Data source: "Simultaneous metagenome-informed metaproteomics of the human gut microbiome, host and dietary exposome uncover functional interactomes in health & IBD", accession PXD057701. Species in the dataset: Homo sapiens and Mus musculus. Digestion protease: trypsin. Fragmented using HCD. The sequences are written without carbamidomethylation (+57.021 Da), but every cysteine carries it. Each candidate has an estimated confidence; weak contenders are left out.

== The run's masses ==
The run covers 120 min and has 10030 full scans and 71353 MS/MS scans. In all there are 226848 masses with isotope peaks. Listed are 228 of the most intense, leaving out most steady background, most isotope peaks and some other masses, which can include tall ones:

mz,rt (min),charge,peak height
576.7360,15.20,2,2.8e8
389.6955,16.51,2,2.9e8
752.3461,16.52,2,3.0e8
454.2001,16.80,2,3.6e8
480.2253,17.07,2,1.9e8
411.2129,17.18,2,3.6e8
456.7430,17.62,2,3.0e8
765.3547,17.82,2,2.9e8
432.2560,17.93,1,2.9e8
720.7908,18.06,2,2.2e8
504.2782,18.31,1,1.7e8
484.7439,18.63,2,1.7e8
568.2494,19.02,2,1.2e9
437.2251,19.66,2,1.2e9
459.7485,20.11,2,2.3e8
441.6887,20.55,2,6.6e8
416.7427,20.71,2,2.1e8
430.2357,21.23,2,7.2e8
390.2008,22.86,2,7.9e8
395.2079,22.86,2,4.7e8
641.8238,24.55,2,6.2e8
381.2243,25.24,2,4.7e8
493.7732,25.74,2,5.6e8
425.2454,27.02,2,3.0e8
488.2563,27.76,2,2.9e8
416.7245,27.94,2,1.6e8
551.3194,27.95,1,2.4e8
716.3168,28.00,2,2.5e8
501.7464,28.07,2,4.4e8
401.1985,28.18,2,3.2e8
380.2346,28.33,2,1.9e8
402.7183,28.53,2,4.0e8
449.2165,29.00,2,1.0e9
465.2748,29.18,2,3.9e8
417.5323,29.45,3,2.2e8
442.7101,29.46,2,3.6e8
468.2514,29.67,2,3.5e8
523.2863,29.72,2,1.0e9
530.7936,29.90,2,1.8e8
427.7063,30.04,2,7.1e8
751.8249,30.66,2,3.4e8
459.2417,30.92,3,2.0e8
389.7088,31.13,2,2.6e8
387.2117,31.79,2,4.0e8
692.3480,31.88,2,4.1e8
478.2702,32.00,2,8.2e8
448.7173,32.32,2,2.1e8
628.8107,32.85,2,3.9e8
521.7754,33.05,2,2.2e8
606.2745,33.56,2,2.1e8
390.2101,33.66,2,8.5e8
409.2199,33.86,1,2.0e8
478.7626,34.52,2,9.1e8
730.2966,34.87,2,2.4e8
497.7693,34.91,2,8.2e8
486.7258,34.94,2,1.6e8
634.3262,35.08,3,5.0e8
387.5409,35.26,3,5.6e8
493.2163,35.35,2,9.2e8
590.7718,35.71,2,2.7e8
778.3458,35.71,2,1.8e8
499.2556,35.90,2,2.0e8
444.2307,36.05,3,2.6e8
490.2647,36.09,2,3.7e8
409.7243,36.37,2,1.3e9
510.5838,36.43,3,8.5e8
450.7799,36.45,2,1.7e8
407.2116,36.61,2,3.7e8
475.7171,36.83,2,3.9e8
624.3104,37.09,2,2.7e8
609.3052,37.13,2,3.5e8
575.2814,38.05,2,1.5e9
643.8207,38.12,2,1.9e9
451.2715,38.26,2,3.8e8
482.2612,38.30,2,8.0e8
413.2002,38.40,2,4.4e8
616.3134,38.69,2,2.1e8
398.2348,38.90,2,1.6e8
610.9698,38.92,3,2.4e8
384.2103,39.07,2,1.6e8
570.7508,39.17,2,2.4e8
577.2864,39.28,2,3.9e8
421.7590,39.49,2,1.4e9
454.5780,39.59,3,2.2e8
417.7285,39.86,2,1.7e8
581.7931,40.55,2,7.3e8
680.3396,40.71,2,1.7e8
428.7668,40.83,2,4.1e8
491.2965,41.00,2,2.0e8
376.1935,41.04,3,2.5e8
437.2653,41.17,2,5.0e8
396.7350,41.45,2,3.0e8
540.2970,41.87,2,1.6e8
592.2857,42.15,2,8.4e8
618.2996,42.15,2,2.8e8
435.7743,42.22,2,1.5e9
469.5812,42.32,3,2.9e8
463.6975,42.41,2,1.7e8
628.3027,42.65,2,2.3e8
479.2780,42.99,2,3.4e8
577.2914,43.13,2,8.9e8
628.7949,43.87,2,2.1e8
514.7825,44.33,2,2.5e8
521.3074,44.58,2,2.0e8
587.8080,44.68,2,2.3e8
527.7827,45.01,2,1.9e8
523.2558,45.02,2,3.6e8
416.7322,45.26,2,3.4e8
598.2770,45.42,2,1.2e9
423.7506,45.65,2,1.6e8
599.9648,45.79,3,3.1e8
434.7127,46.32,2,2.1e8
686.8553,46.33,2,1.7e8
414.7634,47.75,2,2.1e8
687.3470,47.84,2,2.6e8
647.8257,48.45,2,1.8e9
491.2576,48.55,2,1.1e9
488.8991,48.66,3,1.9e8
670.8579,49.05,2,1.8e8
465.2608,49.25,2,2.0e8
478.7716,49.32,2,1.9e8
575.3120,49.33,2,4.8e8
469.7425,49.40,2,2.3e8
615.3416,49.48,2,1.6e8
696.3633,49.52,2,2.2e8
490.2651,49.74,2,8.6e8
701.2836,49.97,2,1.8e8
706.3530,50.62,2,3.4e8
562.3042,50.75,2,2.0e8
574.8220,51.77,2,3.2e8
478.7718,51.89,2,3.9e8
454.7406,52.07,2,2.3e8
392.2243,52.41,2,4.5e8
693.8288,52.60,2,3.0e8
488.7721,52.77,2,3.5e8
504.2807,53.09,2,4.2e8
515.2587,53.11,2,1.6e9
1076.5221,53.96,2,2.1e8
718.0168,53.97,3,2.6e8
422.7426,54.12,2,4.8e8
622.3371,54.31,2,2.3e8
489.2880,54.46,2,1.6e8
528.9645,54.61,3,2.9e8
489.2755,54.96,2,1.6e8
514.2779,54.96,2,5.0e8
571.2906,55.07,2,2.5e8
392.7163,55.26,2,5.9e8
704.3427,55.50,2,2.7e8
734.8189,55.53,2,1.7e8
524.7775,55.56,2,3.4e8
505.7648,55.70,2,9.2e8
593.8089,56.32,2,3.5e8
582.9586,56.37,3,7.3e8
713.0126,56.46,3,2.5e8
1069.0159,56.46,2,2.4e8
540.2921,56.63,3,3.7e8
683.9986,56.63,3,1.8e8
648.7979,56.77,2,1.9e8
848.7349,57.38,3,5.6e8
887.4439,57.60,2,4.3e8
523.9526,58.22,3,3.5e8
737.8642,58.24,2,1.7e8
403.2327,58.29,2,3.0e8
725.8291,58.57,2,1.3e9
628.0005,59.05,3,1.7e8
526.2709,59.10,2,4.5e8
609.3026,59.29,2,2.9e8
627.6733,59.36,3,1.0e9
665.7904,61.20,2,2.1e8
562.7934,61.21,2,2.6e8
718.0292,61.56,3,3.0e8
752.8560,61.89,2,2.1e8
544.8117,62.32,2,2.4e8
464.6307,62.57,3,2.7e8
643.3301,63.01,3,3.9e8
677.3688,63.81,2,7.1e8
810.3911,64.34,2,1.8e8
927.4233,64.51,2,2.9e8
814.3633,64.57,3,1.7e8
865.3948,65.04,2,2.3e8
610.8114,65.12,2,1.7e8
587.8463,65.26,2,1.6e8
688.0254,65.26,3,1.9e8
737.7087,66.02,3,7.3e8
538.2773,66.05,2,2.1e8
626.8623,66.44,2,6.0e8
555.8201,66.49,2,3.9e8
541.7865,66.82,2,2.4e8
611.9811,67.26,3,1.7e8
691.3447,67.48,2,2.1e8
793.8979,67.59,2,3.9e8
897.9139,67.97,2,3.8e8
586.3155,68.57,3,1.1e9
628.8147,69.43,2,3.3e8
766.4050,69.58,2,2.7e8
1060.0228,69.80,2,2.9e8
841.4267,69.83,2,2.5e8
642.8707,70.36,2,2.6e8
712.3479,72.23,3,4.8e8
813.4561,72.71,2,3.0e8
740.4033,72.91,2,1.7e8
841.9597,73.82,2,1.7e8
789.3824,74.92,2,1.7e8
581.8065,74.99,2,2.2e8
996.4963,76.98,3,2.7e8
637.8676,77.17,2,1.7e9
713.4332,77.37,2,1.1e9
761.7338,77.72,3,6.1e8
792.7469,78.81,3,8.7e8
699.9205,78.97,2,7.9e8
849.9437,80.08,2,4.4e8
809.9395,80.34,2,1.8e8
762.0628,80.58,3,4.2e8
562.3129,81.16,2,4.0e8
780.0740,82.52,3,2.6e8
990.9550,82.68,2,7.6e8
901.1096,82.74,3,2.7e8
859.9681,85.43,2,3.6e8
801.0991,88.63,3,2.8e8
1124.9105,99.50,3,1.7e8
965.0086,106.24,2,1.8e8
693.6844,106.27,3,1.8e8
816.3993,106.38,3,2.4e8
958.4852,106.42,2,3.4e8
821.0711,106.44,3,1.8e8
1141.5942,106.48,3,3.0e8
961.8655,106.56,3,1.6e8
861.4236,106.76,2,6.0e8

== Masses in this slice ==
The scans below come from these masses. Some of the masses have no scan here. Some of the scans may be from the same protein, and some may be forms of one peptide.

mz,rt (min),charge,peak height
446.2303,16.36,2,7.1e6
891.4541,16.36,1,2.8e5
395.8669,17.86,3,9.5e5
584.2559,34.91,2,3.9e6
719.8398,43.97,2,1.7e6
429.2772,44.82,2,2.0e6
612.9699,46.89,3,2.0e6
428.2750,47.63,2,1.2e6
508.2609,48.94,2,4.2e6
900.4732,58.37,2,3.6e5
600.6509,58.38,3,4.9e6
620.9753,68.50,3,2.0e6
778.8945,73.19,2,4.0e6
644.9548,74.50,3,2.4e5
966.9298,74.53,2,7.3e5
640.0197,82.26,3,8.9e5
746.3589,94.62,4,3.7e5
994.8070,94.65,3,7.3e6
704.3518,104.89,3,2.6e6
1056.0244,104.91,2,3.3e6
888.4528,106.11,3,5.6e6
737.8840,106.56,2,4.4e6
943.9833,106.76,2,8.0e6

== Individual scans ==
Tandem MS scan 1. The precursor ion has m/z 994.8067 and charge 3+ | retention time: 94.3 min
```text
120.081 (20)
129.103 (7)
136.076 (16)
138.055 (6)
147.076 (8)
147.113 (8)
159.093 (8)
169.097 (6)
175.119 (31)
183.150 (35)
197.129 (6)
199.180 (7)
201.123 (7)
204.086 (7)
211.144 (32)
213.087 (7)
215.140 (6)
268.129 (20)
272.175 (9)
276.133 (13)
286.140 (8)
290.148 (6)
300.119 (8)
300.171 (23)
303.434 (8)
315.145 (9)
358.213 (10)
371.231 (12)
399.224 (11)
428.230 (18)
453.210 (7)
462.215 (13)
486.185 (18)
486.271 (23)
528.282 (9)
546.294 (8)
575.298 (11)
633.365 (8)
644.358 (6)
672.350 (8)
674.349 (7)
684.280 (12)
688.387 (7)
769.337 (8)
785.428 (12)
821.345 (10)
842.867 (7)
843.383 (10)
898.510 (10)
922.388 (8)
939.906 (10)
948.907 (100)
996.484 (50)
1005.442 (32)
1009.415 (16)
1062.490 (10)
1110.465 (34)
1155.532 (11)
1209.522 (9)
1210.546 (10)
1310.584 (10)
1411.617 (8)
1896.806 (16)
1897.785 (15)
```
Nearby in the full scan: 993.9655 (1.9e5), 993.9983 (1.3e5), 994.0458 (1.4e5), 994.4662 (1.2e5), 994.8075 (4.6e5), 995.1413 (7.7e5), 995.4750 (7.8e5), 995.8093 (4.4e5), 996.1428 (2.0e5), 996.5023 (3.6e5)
Best candidate: TSPIFQWLIPDSADTTVTSTHCAYDR
Probability correct: 99%
Protein: Deoxyribonuclease-1 (Dnase1, P49183, Mus musculus)
Peak assignments: 948.907 y17++ | 183.150 int(PI-CO) | 1110.465 y9 | 1005.442 y18++ | 211.144 int(PI) | 175.119 y1 | 486.271 int(PIFQ) | 300.171 int(WL) | 268.129 b3-H2O | 120.081 immonium F | 486.185 int(PDSAD) | 428.230 int(QWL) | 1009.415 y8 | 1896.806 y17 | 136.076 immonium Y | 276.133 int(FQ) | 462.215 int(FQW) | 684.280 y5 | 371.231 a4 | 399.224 b4 | 575.298 int(IFQW) | 939.906 y17-H2O++ | 1310.584 y11 | 358.213 int(PIF) | 821.345 y6 | 1210.546 y21-NH3++ | 528.282 b5-H2O | 272.175 int(WL-CO) | 1209.522 y10 | 315.145 int(QW) | 922.388 y7 | 672.350 int(PIFQW) | 286.140 b3 | 300.119 int(PDS) | 1411.617 y12 | 159.093 immonium W | 546.294 b5 | 213.087 int(PD) | 453.210 y3 | 201.123 int(TV) | 842.867 y15++ | 674.349 b6 | 290.148 y2

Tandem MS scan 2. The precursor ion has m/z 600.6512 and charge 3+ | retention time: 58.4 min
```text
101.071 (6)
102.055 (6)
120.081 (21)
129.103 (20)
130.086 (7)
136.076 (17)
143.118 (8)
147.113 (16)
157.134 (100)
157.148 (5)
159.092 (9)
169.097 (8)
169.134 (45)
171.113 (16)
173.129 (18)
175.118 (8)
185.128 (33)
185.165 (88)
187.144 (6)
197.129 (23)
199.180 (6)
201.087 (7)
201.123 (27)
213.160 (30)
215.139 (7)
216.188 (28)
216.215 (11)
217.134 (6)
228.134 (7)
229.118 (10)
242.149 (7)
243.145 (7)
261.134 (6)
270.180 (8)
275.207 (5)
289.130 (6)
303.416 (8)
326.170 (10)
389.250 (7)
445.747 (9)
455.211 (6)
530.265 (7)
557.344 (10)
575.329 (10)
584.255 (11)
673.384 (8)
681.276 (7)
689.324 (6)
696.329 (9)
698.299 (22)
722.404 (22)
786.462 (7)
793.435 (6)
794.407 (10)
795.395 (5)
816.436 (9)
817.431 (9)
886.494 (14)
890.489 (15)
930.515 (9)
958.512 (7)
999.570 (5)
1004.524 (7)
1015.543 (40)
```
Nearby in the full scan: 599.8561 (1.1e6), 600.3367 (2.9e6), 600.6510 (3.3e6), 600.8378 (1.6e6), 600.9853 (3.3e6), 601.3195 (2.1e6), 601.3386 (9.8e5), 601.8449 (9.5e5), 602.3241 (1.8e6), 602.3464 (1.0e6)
Best candidate: VIPVEEENPAFWNKK
Probability correct: 99%
Protein: Intestinal-type alkaline phosphatase (Iap, P24822, Mus musculus)
Peak assignments: 185.165 a2 | 213.160 b2 | 722.404 y5 | 698.299 int(PVEEEN) | 120.081 immonium F | 129.103 y1-H2O | 147.113 y1 | 890.489 y7 | 584.255 int(PVEEE) | 575.329 y4 | 326.170 int(PVE) | 445.747 y7++ | 696.329 y11++ | 159.092 immonium W | 130.086 y1-NH3 | 1004.524 y8 | 389.250 y3 | 455.211 int(PVEE) | 102.055 immonium E | 793.435 y6 | 275.207 y2

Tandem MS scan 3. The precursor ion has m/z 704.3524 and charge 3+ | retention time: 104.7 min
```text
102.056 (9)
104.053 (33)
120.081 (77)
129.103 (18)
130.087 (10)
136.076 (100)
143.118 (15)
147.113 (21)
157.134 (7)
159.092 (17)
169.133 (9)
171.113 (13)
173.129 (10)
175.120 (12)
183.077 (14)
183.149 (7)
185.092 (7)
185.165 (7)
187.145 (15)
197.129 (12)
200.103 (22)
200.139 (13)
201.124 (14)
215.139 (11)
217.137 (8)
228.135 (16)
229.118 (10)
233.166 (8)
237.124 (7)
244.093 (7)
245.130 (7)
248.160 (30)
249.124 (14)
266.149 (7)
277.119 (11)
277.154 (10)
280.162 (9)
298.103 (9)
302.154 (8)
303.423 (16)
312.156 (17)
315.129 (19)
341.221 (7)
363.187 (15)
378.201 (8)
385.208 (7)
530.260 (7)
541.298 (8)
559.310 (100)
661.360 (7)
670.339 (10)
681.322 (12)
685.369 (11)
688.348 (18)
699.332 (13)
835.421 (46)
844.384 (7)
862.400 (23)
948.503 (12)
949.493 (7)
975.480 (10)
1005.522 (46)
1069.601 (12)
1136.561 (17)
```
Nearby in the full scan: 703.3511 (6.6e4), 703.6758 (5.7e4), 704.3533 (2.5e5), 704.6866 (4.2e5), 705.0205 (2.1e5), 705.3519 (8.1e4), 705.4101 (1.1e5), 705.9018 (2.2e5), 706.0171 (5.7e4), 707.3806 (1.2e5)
Best candidate: AQDPSVTYLMGLFEPVDTK
Probability correct: 99%
Protein: Intestinal-type alkaline phosphatase (Iap, P24822, Mus musculus)
Peak assignments: 136.076 immonium Y | 559.310 y5 | 120.081 immonium F | 1005.522 y9 | 835.421 y7 | 104.053 immonium M | 248.160 y2 | 862.400 b8 | 200.103 b2 | 147.113 y1 | 315.129 b3 | 688.348 y6 | 129.103 y1-H2O | 312.156 int(PVD) | 1136.561 y10 | 143.118 int(GL-CO) | 363.187 y3 | 249.124 int(FE-CO) | 201.124 int(VT) | 183.077 b2-NH3 | 699.332 b7 | 171.113 int(GL) | 681.322 b7-H2O | 197.129 int(PV) | 948.503 y8 | 277.119 int(FE) | 130.087 y1-NH3 | 277.154 int(YL) | 173.129 int(VT-CO) | 975.480 b9 | 670.339 y6-H2O | 280.162 y5++ | 298.103 b3-NH3 | 169.133 int(PV-CO) | 102.056 immonium E | 541.298 y5-H2O | 217.137 int(LM-CO) | 378.201 int(TYL) | 302.154 int(LMG) | 244.093 int(QD) | 385.208 int(PSVT) | 844.384 b8-H2O | 185.092 int(PS) | 245.130 int(LM) | 661.360 int(PSVTYL)

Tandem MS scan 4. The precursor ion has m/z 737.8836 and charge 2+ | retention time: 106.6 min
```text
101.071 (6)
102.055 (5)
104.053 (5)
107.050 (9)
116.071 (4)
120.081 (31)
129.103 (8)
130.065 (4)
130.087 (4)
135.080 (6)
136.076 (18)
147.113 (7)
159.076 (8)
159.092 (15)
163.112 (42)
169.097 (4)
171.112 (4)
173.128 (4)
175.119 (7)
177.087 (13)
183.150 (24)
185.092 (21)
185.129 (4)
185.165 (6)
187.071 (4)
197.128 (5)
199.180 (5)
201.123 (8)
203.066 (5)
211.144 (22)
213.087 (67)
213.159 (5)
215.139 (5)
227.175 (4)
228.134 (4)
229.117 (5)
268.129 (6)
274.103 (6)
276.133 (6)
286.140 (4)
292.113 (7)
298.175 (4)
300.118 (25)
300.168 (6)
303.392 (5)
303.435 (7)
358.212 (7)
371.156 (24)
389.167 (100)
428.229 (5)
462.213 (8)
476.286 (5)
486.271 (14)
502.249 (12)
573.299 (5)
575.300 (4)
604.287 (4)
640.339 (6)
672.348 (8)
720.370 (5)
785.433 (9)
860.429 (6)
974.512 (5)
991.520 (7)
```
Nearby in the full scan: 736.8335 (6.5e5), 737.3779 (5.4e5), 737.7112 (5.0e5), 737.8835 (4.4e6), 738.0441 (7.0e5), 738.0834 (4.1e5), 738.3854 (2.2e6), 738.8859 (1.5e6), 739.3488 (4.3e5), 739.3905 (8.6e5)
Best candidate: TSPIFQWLIPDSA
Probability correct: 99%
Protein: Deoxyribonuclease-1 (Dnase1, P49183, Mus musculus)
Peak assignments: 389.167 y4 | 120.081 immonium F | 300.118 int(PDS) | 371.156 y4-H2O | 159.092 immonium W | 486.271 int(PIFQ) | 177.087 y2 | 502.249 y5 | 785.433 int(PIFQWL) | 462.213 int(FQW) | 672.348 int(PIFQW) | 159.076 y2-H2O | 292.113 y3 | 358.212 int(PIF) | 101.071 immonium Q | 268.129 b3-H2O | 274.103 y3-H2O | 860.429 b7 | 428.229 int(QWL) | 575.300 int(IFQW) | 286.140 b3 | 298.175 int(SPI)

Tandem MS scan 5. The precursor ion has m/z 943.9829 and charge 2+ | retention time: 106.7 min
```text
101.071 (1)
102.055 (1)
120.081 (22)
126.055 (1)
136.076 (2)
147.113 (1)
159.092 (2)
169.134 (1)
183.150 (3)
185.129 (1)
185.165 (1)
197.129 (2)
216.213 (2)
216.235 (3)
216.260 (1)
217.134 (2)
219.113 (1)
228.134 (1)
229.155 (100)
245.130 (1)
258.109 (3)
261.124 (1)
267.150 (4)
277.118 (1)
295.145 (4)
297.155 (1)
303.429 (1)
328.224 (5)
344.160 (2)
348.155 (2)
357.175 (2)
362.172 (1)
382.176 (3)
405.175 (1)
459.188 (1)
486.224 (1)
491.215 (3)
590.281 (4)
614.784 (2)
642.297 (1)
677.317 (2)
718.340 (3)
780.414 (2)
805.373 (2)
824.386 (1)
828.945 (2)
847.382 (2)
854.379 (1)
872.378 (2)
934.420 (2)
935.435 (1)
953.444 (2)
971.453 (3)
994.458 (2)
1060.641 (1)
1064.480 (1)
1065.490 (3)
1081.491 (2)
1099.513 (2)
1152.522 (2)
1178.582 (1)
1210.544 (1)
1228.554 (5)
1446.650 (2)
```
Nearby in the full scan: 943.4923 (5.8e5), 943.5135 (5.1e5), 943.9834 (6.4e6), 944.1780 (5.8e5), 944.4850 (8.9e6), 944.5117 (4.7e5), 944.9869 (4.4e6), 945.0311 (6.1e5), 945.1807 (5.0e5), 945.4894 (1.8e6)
Best candidate: FFSPYTEVQEFAIVPL
Probability correct: 99%
Protein: Deoxyribonuclease-1 (Dnase1, P49183, Mus musculus)
Peak assignments: 229.155 y2 | 120.081 immonium F | 1228.554 b10 | 328.224 y3 | 267.150 a2 | 295.145 b2 | 590.281 int(PYTEV) | 382.176 b3 | 491.215 int(PYTE) | 718.340 int(PYTEVQ) | 258.109 int(QE) | 971.453 b8 | 136.076 immonium Y | 1099.513 b9 | 872.378 b7 | 1081.491 b9-H2O | 357.175 int(EVQ) | 1446.650 b12 | 344.160 int(PYT-H2O) | 197.129 int(VP) | 953.444 b8-H2O | 348.155 int(SPY) | 362.172 int(PYT) | 169.134 int(VP-CO) | 1210.544 b10-H2O | 101.071 immonium Q | 261.124 int(PY) | 642.297 b5 | 102.055 immonium E | 185.129 int(AI) | 277.118 int(EF) | 228.134 int(VQ) | 219.113 int(FA) | 405.175 int(QEF) | 854.379 b7-H2O

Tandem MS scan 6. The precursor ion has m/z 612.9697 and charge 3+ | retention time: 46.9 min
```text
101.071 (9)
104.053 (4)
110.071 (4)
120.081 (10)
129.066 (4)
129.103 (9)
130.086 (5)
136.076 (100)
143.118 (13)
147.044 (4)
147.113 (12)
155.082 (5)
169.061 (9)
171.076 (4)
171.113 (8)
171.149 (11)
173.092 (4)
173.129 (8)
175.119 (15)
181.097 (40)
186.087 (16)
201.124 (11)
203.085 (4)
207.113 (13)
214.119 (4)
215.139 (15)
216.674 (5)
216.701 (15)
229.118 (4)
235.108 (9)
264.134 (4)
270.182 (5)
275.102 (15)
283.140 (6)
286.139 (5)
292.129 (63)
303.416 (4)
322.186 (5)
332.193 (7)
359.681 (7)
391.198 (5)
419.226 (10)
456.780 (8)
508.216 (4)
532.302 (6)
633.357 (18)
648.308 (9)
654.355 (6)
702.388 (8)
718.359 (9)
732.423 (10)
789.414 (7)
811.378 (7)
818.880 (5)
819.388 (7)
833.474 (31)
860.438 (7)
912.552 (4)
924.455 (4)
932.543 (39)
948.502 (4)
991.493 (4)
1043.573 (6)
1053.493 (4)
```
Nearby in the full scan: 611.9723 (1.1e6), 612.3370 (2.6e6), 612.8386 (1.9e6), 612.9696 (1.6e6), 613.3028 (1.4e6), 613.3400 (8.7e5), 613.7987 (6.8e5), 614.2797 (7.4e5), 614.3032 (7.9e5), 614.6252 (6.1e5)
Best candidate: GQLEGHLGPETPLAM[+15.9949]DR
Probability correct: 90%
Protein: Intestinal-type alkaline phosphatase (Iap, P24822, Mus musculus)
Peak assignments: 186.087 b2 | 175.119 y1 | 101.071 immonium Q | 169.061 b2-NH3 | 718.359 y6 | 359.681 y6++ | 654.355 y6-CH4SO | 104.053 immonium M | 508.216 y4 | 110.071 immonium H
Likely also present: YQVTVTLSGQK [z=2] - 147.113 y1 | 292.129 b2 | 332.193 y3 | 391.198 b3 | 419.226 y4 | 633.357 y6 | 732.423 y7 | 833.474 y8 | 932.543 y9

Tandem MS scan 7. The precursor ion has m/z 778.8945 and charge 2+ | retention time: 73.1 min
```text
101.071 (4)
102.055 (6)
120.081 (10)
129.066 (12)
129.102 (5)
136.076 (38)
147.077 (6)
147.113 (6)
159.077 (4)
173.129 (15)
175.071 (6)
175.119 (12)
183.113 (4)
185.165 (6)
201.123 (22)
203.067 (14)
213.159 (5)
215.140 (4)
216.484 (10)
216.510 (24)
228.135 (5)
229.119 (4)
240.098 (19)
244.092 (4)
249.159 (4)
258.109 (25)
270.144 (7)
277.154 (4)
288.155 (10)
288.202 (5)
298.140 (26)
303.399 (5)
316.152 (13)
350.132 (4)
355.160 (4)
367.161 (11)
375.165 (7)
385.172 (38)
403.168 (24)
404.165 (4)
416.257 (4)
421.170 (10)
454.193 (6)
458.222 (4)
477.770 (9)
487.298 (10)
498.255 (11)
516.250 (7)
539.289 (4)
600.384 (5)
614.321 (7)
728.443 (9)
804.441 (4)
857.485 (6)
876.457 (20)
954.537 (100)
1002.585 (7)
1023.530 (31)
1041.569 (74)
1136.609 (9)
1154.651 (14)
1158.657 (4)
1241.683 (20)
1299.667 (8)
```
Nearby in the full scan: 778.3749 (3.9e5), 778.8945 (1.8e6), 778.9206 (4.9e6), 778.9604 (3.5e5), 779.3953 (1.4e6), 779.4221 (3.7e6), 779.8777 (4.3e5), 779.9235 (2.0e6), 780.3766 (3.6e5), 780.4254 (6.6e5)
Best candidate: EQYLFVYRPDQV
Probability correct: 99%
Protein: Deoxyribonuclease-1 (Dnase1, P49183, Mus musculus)
Peak assignments: 136.076 immonium Y | 1023.530 y8 | 258.109 b2 | 876.457 y7 | 240.098 b2-H2O | 120.081 immonium F | 421.170 b3 | 1136.609 y9 | 1299.667 y10 | 614.321 y5 | 516.250 b4-H2O | 102.055 a1 | 228.135 y2-H2O | 458.222 y4 | 229.119 y2-NH3 | 101.071 immonium Q

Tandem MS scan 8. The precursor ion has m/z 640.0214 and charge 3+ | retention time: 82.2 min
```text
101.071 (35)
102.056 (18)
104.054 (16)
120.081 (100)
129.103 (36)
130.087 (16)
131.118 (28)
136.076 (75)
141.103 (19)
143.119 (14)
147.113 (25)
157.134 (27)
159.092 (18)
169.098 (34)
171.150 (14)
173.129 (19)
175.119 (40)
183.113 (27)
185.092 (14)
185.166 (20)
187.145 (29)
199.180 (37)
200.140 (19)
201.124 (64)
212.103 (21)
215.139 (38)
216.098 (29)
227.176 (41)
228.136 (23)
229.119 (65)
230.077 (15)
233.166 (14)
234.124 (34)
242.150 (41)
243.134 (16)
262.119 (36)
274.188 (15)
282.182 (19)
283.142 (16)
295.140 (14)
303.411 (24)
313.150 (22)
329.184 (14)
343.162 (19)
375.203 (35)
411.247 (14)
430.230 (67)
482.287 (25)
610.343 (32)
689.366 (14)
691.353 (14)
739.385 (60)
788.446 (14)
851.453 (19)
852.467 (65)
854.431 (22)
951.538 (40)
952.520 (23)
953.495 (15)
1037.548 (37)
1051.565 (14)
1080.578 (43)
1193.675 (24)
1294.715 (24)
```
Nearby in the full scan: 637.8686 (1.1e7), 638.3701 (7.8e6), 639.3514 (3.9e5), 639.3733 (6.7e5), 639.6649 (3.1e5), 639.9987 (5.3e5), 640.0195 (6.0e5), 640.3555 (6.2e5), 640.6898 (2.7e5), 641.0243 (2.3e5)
Best candidate: LDNPALTLEVLEQAHVR
Probability correct: 99%
Protein: Protein-glutamine gamma-glutamyltransferase E (Tgm3, Q08189, Mus musculus)
Peak assignments: 852.467 y7 | 229.119 b2 | 201.124 a2 | 739.385 y6 | 1080.578 y9 | 175.119 y1 | 951.538 y8 | 101.071 immonium Q | 610.343 y5 | 482.287 y4 | 1193.675 y10 | 1294.715 y11 | 282.182 int(PAL) | 343.162 b3 | 102.056 immonium E | 283.142 int(NPA) | 274.188 y2 | 788.446 y14++ | 411.247 y3

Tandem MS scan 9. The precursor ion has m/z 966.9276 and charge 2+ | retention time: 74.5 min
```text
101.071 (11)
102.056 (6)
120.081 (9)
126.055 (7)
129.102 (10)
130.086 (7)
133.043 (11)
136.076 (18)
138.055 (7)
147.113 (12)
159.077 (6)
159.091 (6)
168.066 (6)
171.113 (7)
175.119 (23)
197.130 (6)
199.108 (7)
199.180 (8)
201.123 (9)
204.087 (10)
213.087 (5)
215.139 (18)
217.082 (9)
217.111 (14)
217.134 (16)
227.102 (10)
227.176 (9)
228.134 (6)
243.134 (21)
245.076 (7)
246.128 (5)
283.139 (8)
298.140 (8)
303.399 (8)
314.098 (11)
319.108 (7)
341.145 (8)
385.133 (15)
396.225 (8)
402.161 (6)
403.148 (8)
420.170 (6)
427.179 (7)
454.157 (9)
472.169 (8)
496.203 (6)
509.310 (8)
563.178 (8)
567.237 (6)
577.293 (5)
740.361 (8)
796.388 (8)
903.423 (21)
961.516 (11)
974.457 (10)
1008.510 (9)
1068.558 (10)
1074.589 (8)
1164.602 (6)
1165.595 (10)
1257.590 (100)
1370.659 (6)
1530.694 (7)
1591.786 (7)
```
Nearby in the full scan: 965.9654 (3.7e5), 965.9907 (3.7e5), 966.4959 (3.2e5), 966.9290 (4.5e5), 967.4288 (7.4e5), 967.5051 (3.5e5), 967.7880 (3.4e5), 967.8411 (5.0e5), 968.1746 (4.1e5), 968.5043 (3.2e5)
Best candidate: EDSACIPWAYYSTVDR
Probability correct: 99%
Protein: Ceruloplasmin (Cp, Q61147, Mus musculus)
Peak assignments: 1257.590 y10 | 175.119 y1 | 903.423 y7 | 136.076 immonium Y | 385.133 b4-H2O | 133.043 immonium C(cam) | 314.098 b3-H2O | 974.457 y8 | 217.082 a2 | 740.361 y6 | 563.178 b5 | 403.148 b4 | 245.076 b2 | 1530.694 y12 | 319.108 int(SAC) | 159.091 immonium W | 1370.659 y11 | 102.056 a1 | 577.293 y5

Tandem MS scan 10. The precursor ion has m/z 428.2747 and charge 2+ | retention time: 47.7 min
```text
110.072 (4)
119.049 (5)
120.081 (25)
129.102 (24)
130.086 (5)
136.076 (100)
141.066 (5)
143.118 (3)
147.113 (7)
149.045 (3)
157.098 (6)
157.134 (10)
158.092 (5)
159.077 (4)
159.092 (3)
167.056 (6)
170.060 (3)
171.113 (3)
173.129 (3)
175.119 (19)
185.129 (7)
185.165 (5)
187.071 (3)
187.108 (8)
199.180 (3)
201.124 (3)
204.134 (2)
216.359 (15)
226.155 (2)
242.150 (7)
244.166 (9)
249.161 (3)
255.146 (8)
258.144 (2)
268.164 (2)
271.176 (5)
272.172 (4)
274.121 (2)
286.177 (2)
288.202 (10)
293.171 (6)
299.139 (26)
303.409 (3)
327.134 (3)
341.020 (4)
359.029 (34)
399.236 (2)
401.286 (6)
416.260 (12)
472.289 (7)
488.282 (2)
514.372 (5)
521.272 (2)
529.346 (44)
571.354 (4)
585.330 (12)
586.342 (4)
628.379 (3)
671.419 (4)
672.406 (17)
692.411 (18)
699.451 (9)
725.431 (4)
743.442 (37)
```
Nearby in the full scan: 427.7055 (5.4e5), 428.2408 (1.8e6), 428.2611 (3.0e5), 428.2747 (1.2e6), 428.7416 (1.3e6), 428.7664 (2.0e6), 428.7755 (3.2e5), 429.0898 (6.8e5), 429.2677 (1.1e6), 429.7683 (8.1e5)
Best candidate: no confident match

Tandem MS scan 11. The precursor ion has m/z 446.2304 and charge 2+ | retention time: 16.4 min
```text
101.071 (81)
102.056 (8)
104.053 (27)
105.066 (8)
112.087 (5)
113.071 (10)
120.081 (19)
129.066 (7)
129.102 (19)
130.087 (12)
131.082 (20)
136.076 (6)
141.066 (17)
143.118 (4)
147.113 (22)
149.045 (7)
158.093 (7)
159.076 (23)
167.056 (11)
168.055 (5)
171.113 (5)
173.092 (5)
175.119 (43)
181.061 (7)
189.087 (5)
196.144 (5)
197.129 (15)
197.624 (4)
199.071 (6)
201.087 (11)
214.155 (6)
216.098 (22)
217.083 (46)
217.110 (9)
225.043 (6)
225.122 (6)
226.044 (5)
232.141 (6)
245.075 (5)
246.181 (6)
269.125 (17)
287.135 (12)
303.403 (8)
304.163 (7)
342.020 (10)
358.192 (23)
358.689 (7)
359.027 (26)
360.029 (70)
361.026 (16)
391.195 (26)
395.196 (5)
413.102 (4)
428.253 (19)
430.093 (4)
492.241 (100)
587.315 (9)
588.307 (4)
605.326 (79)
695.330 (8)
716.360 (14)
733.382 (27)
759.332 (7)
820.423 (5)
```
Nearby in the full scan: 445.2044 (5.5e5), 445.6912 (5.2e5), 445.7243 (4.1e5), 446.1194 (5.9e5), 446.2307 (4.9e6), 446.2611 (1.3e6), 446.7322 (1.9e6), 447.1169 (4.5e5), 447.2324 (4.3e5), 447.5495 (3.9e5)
Best candidate: ASQLTSER
Probability correct: 99%
Protein: Intestinal-type alkaline phosphatase (Iap, P24822, Mus musculus)
Peak assignments: 492.241 y4 | 101.071 immonium Q | 605.326 y5 | 217.083 int(SE) | 175.119 y1 | 733.382 y6 | 391.195 y3 | 358.192 y6-H2O++ | 159.076 b2 | 216.098 int(SQ) | 131.082 a2 | 269.125 b3-H2O | 141.066 b2-H2O | 716.360 y6-NH3 | 287.135 b3 | 587.315 y5-H2O | 102.056 immonium E | 158.093 y1-NH3 | 304.163 y2 | 199.071 int(SE-H2O) | 112.087 immonium R-NH3 | 189.087 int(TS) | 820.423 y7

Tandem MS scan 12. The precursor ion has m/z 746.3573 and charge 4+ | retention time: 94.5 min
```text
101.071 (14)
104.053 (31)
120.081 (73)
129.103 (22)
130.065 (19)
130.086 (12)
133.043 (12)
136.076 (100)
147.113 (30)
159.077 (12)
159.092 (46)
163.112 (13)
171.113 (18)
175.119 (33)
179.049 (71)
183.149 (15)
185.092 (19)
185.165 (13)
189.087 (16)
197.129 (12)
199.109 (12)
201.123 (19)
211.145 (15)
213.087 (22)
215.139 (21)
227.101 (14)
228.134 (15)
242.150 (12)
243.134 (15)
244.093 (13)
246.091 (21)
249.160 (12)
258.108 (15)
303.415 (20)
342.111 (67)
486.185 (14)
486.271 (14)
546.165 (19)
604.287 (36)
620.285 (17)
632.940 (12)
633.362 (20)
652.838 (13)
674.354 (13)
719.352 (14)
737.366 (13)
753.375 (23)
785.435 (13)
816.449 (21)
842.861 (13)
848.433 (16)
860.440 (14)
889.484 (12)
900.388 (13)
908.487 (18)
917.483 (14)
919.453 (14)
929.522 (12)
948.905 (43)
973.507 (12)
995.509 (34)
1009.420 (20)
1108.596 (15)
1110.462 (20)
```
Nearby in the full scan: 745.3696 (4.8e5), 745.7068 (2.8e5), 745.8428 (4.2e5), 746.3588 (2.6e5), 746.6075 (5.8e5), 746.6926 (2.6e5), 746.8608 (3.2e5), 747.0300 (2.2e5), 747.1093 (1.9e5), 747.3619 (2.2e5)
Same neutral mass as scan 1, in a different charge state and at about the same time. The peaks in common include scan 1's b6, y1, y8, y9, y15++ and y17++.
Best candidate: TSPIFQWLIPDSADTTVTSTHCAYDR
Probability correct: 90%
Protein: Deoxyribonuclease-1 (Dnase1, P49183, Mus musculus)
Peak assignments: 136.076 immonium Y | 120.081 immonium F | 159.092 immonium W | 948.905 y17++ | 175.119 y1 | 1110.462 y9 | 1009.420 y8 | 189.087 b2 | 486.271 int(PIFQ) | 860.440 b7 | 101.071 immonium Q | 486.185 int(PDSAD) | 900.388 y16++ | 674.354 b6 | 785.435 int(PIFQWL) | 842.861 y15++ | 632.940 y17+++ | 973.507 b8 | 133.043 immonium C(cam)

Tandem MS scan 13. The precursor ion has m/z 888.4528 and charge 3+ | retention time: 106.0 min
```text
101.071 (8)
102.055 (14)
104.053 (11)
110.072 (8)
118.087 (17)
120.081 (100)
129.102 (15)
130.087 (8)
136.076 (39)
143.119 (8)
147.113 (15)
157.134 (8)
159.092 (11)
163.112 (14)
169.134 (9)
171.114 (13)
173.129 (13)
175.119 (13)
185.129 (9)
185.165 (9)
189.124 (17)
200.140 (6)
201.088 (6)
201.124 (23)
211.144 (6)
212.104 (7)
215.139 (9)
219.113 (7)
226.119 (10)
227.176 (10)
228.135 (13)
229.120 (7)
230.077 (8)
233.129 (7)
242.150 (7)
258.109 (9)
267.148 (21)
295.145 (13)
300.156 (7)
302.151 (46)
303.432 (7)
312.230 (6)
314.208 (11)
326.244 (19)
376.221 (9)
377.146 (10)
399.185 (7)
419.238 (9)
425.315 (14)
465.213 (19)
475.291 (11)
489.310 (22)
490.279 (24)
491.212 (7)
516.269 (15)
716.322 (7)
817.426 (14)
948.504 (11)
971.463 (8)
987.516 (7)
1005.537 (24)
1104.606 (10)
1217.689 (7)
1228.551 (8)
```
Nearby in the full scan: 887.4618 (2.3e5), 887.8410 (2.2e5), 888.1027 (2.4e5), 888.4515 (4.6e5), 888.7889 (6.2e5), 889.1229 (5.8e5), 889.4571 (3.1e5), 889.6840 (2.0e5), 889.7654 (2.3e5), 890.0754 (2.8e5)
Compared with scan 5, the neutral mass is about 776.39 Da heavier. Recurring here: that scan's b2 and b10. Moved by the same mass: that scan's y2 to 1005.537 (y10 here), y3 to 1104.606 (y11 here).
Best candidate: FFSPYTEVQEFAIVPLHAAPTEAV
Probability correct: 90%
Protein: Deoxyribonuclease-1 (Dnase1, P49183, Mus musculus)
Peak assignments: 120.081 immonium F | 136.076 immonium Y | 1005.537 y10 | 490.279 int(PLHAA) | 267.148 a2 | 118.087 y1 | 189.124 y2 | 516.269 y5 | 102.055 immonium E | 295.145 b2 | 171.114 y2-H2O | 1104.606 y11 | 419.238 int(PLHA) | 101.071 immonium Q | 110.072 immonium H | 1228.551 b10 | 300.156 y3-H2O | 491.212 int(PYTE) | 1217.689 y12 | 399.185 int(APTE)

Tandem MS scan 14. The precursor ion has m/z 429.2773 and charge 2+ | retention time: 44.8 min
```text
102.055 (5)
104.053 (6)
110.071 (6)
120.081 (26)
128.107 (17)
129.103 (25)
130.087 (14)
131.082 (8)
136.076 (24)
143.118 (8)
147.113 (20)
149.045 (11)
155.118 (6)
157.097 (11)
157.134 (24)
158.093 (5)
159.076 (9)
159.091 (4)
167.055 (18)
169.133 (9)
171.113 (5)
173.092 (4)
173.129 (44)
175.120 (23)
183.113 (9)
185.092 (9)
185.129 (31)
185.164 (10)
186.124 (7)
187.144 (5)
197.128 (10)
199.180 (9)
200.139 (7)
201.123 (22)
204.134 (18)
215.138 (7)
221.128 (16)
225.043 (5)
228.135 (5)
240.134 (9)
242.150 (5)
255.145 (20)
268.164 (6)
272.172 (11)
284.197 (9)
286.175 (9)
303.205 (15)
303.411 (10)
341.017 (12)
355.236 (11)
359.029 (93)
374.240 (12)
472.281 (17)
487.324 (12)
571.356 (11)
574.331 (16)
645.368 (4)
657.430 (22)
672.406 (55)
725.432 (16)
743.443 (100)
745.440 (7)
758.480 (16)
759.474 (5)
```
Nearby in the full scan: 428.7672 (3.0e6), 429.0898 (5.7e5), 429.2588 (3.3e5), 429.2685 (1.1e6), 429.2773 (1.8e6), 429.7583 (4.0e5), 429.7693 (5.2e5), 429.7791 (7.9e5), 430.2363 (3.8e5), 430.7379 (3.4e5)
Best candidate: VTGILAVGK
Probability correct: 99%
Protein: Protein-glutamine gamma-glutamyltransferase E (Tgm3, Q08189, Mus musculus)
Peak assignments: 173.129 a2 | 129.103 y1-H2O | 201.123 b2 | 657.430 y7 | 147.113 y1 | 204.134 y2 | 758.480 y8 | 303.205 y3 | 130.087 y1-NH3 | 487.324 y5 | 374.240 y4 | 355.236 int(GILA) | 240.134 b3-H2O | 286.175 y3-NH3 | 284.197 int(GIL) | 183.113 b2-H2O | 186.124 y2-H2O | 228.135 int(AVG)

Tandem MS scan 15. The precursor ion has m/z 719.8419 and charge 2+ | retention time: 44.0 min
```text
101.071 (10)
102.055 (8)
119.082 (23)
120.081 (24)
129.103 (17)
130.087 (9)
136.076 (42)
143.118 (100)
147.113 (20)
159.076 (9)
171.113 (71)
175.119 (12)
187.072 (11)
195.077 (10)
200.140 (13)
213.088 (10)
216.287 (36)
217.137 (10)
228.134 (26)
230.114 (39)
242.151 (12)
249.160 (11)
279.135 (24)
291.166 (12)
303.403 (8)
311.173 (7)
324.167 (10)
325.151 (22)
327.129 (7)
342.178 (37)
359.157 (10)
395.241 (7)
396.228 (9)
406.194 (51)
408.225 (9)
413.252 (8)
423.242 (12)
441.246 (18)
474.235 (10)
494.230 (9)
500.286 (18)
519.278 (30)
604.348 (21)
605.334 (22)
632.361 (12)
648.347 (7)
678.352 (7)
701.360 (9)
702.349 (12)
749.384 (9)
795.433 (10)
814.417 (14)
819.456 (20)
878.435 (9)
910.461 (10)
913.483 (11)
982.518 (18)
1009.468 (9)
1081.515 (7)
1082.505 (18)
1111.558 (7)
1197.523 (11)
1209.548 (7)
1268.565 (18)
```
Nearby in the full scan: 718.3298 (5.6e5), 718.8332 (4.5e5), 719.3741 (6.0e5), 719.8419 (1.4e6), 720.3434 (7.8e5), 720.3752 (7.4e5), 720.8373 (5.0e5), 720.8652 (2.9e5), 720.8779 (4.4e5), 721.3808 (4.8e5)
Best candidate: none found

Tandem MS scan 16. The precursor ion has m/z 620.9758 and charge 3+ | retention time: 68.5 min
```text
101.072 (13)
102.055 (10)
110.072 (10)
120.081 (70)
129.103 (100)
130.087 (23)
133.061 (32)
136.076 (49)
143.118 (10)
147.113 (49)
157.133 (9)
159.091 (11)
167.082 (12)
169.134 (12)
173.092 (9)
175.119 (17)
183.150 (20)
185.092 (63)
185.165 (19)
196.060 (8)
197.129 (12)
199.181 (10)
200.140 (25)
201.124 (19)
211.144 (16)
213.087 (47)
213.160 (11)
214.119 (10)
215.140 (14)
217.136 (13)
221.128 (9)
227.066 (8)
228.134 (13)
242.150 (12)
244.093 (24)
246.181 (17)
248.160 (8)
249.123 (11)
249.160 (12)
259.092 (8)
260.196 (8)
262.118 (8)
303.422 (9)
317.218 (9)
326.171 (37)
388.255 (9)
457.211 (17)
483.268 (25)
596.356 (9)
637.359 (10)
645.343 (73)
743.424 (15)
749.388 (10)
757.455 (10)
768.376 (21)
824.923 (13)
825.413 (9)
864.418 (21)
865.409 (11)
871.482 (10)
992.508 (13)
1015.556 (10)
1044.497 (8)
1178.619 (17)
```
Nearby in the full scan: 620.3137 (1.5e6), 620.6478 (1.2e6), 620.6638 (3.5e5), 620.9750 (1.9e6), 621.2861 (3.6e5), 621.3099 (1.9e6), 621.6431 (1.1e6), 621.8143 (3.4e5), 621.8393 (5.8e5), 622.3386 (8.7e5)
Best candidate: DPLMDPSLKDMTEAAVK
Probability correct: 99%
Protein: a variant or close relative of Intestinal-type alkaline phosphatase (Iap, P24822, Mus musculus)
Peak assignments: 129.103 y1-H2O | 645.343 y12++ | 185.092 a2 | 147.113 y1 | 213.087 b2 | 326.171 b3 | 130.087 y1-NH3 | 768.376 y14++ | 864.418 y8 | 457.211 b4 | 246.181 y2 | 992.508 y9 | 824.923 y15++ | 242.150 int(AAV) | 749.388 y7 | 102.055 immonium E | 388.255 y4 | 317.218 y3

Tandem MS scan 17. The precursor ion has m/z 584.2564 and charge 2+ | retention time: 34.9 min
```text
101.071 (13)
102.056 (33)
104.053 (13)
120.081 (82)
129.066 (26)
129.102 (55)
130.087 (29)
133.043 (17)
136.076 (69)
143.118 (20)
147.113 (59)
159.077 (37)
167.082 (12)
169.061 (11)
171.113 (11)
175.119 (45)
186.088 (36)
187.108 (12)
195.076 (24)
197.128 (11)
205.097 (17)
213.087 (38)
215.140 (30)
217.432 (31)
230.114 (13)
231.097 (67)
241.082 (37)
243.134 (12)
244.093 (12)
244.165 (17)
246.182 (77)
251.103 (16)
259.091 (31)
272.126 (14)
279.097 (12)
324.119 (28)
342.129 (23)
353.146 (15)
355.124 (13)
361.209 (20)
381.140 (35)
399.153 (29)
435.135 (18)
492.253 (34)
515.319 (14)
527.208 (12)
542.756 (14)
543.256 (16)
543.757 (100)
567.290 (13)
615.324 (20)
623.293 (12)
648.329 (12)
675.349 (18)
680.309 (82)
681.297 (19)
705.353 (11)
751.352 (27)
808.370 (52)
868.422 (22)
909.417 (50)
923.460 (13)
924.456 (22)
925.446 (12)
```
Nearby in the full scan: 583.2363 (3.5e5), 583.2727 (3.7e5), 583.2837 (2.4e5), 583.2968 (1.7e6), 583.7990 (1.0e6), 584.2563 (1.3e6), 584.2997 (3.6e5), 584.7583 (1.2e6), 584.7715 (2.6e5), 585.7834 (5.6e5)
Best candidate: no peptide assigned

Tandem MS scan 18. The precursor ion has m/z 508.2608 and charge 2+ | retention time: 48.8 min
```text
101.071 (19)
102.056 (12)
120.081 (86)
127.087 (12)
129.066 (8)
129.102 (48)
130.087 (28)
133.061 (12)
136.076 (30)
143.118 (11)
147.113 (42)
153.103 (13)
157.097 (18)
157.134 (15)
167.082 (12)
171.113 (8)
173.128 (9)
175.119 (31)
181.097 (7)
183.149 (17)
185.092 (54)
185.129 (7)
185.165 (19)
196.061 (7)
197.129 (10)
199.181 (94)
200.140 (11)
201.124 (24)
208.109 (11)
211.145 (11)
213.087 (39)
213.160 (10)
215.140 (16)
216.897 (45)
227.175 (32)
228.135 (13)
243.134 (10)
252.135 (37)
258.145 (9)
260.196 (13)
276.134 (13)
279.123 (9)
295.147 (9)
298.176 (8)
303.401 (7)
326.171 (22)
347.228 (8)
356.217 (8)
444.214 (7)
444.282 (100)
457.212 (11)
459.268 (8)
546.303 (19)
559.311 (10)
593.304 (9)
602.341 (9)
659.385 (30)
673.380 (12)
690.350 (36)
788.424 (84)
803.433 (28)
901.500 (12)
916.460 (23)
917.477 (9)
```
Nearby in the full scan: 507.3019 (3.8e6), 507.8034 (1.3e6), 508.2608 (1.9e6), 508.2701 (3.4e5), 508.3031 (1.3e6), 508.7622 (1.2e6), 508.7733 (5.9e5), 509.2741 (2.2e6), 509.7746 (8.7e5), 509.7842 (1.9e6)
Relative to scan 16, this peptide measures about 845.40 Da lighter. Shared peaks include that scan's b2, b3, b4 and y1.
Best candidate: DPLMDPSLK
Probability correct: 99%
Protein: Intestinal-type alkaline phosphatase (Iap, P24822, Mus musculus)
Peak assignments: 444.282 y4 | 185.092 a2 | 129.102 y1-H2O | 147.113 y1 | 213.087 b2 | 690.350 y6 | 803.433 y7 | 130.087 y1-NH3 | 326.171 b3 | 260.196 y2 | 457.212 b4 | 559.311 y5 | 298.176 a3 | 347.228 y3

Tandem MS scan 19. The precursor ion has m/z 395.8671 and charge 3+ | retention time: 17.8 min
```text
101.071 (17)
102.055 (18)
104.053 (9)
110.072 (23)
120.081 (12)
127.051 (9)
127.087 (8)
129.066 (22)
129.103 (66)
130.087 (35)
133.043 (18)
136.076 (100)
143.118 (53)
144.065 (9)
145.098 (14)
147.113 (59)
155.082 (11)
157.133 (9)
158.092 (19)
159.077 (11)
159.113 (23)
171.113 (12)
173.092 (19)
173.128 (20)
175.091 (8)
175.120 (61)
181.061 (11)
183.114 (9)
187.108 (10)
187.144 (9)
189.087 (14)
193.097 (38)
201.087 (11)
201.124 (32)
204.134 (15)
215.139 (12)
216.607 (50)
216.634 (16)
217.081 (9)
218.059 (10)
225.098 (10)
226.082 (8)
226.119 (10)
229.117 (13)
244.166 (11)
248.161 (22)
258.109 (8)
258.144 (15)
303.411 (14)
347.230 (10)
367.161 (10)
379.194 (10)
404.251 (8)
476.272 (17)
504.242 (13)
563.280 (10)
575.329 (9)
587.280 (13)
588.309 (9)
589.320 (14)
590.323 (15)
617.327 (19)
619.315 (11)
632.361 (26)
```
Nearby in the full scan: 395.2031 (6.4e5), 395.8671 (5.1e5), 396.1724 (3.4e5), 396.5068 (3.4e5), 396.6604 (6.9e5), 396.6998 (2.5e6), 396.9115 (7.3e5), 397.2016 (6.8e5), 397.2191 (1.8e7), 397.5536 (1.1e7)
Best candidate: QNSVDTHSIGK
Probability correct: 99%
Protein: Protein-glutamine gamma-glutamyltransferase E (Tgm3, Q08189, Mus musculus)
Peak assignments: 129.103 y1-H2O | 147.113 y1 | 130.087 y1-NH3 | 159.113 y3++ | 110.072 immonium H | 101.071 a1 | 204.134 y2 | 379.194 y7++ | 225.098 b2-H2O | 187.108 y2-NH3 | 226.082 b2-NH3 | 404.251 y4

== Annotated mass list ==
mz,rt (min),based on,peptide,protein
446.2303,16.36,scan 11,ASQLTSER,Iap
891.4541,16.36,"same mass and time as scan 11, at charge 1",ASQLTSER,Iap
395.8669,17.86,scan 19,QNSVDTHSIGK,Tgm3
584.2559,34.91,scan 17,unassigned,-
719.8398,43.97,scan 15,unassigned,-
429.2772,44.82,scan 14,VTGILAVGK,Tgm3
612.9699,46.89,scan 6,GQLEGHLGPETPLAM[+15.9949]DR,Iap
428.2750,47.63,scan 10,unassigned,-
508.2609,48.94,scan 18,DPLMDPSLK,Iap
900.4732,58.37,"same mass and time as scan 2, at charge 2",VIPVEEENPAFWNKK,Iap
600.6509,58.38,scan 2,VIPVEEENPAFWNKK,Iap
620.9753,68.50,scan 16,DPLMDPSLKDMTEAAVK,a variant or close relative of Iap
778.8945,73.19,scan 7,EQYLFVYRPDQV,Dnase1
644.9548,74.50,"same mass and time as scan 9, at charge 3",EDSACIPWAYYSTVDR,Cp
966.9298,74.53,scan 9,EDSACIPWAYYSTVDR,Cp
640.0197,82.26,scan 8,LDNPALTLEVLEQAHVR,Tgm3
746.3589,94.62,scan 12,TSPIFQWLIPDSADTTVTSTHCAYDR,Dnase1
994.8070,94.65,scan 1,TSPIFQWLIPDSADTTVTSTHCAYDR,Dnase1
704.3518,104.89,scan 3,AQDPSVTYLMGLFEPVDTK,Iap
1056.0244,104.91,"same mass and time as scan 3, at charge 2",AQDPSVTYLMGLFEPVDTK,Iap
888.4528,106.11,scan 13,FFSPYTEVQEFAIVPLHAAPTEAV,Dnase1
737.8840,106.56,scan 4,TSPIFQWLIPDSA,Dnase1
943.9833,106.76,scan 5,FFSPYTEVQEFAIVPL,Dnase1

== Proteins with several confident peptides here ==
- Scans 1, 4, 5, 7, 12 and 13: 5 peptides of Deoxyribonuclease-1 (Dnase1, P49183, Mus musculus). These scans cover residues 100-111, 140-163 and 210-235 of its 284 residues.
- Scans 2, 3, 6, 11, 16 and 18: 6 peptides of Intestinal-type alkaline phosphatase (Iap, P24822, Mus musculus) or of its close relatives.
- Scans 8, 14 and 19: 3 peptides of Protein-glutamine gamma-glutamyltransferase E (Tgm3, Q08189, Mus musculus). These scans cover residues 411-421, 489-497 and 592-608 of its 693 residues.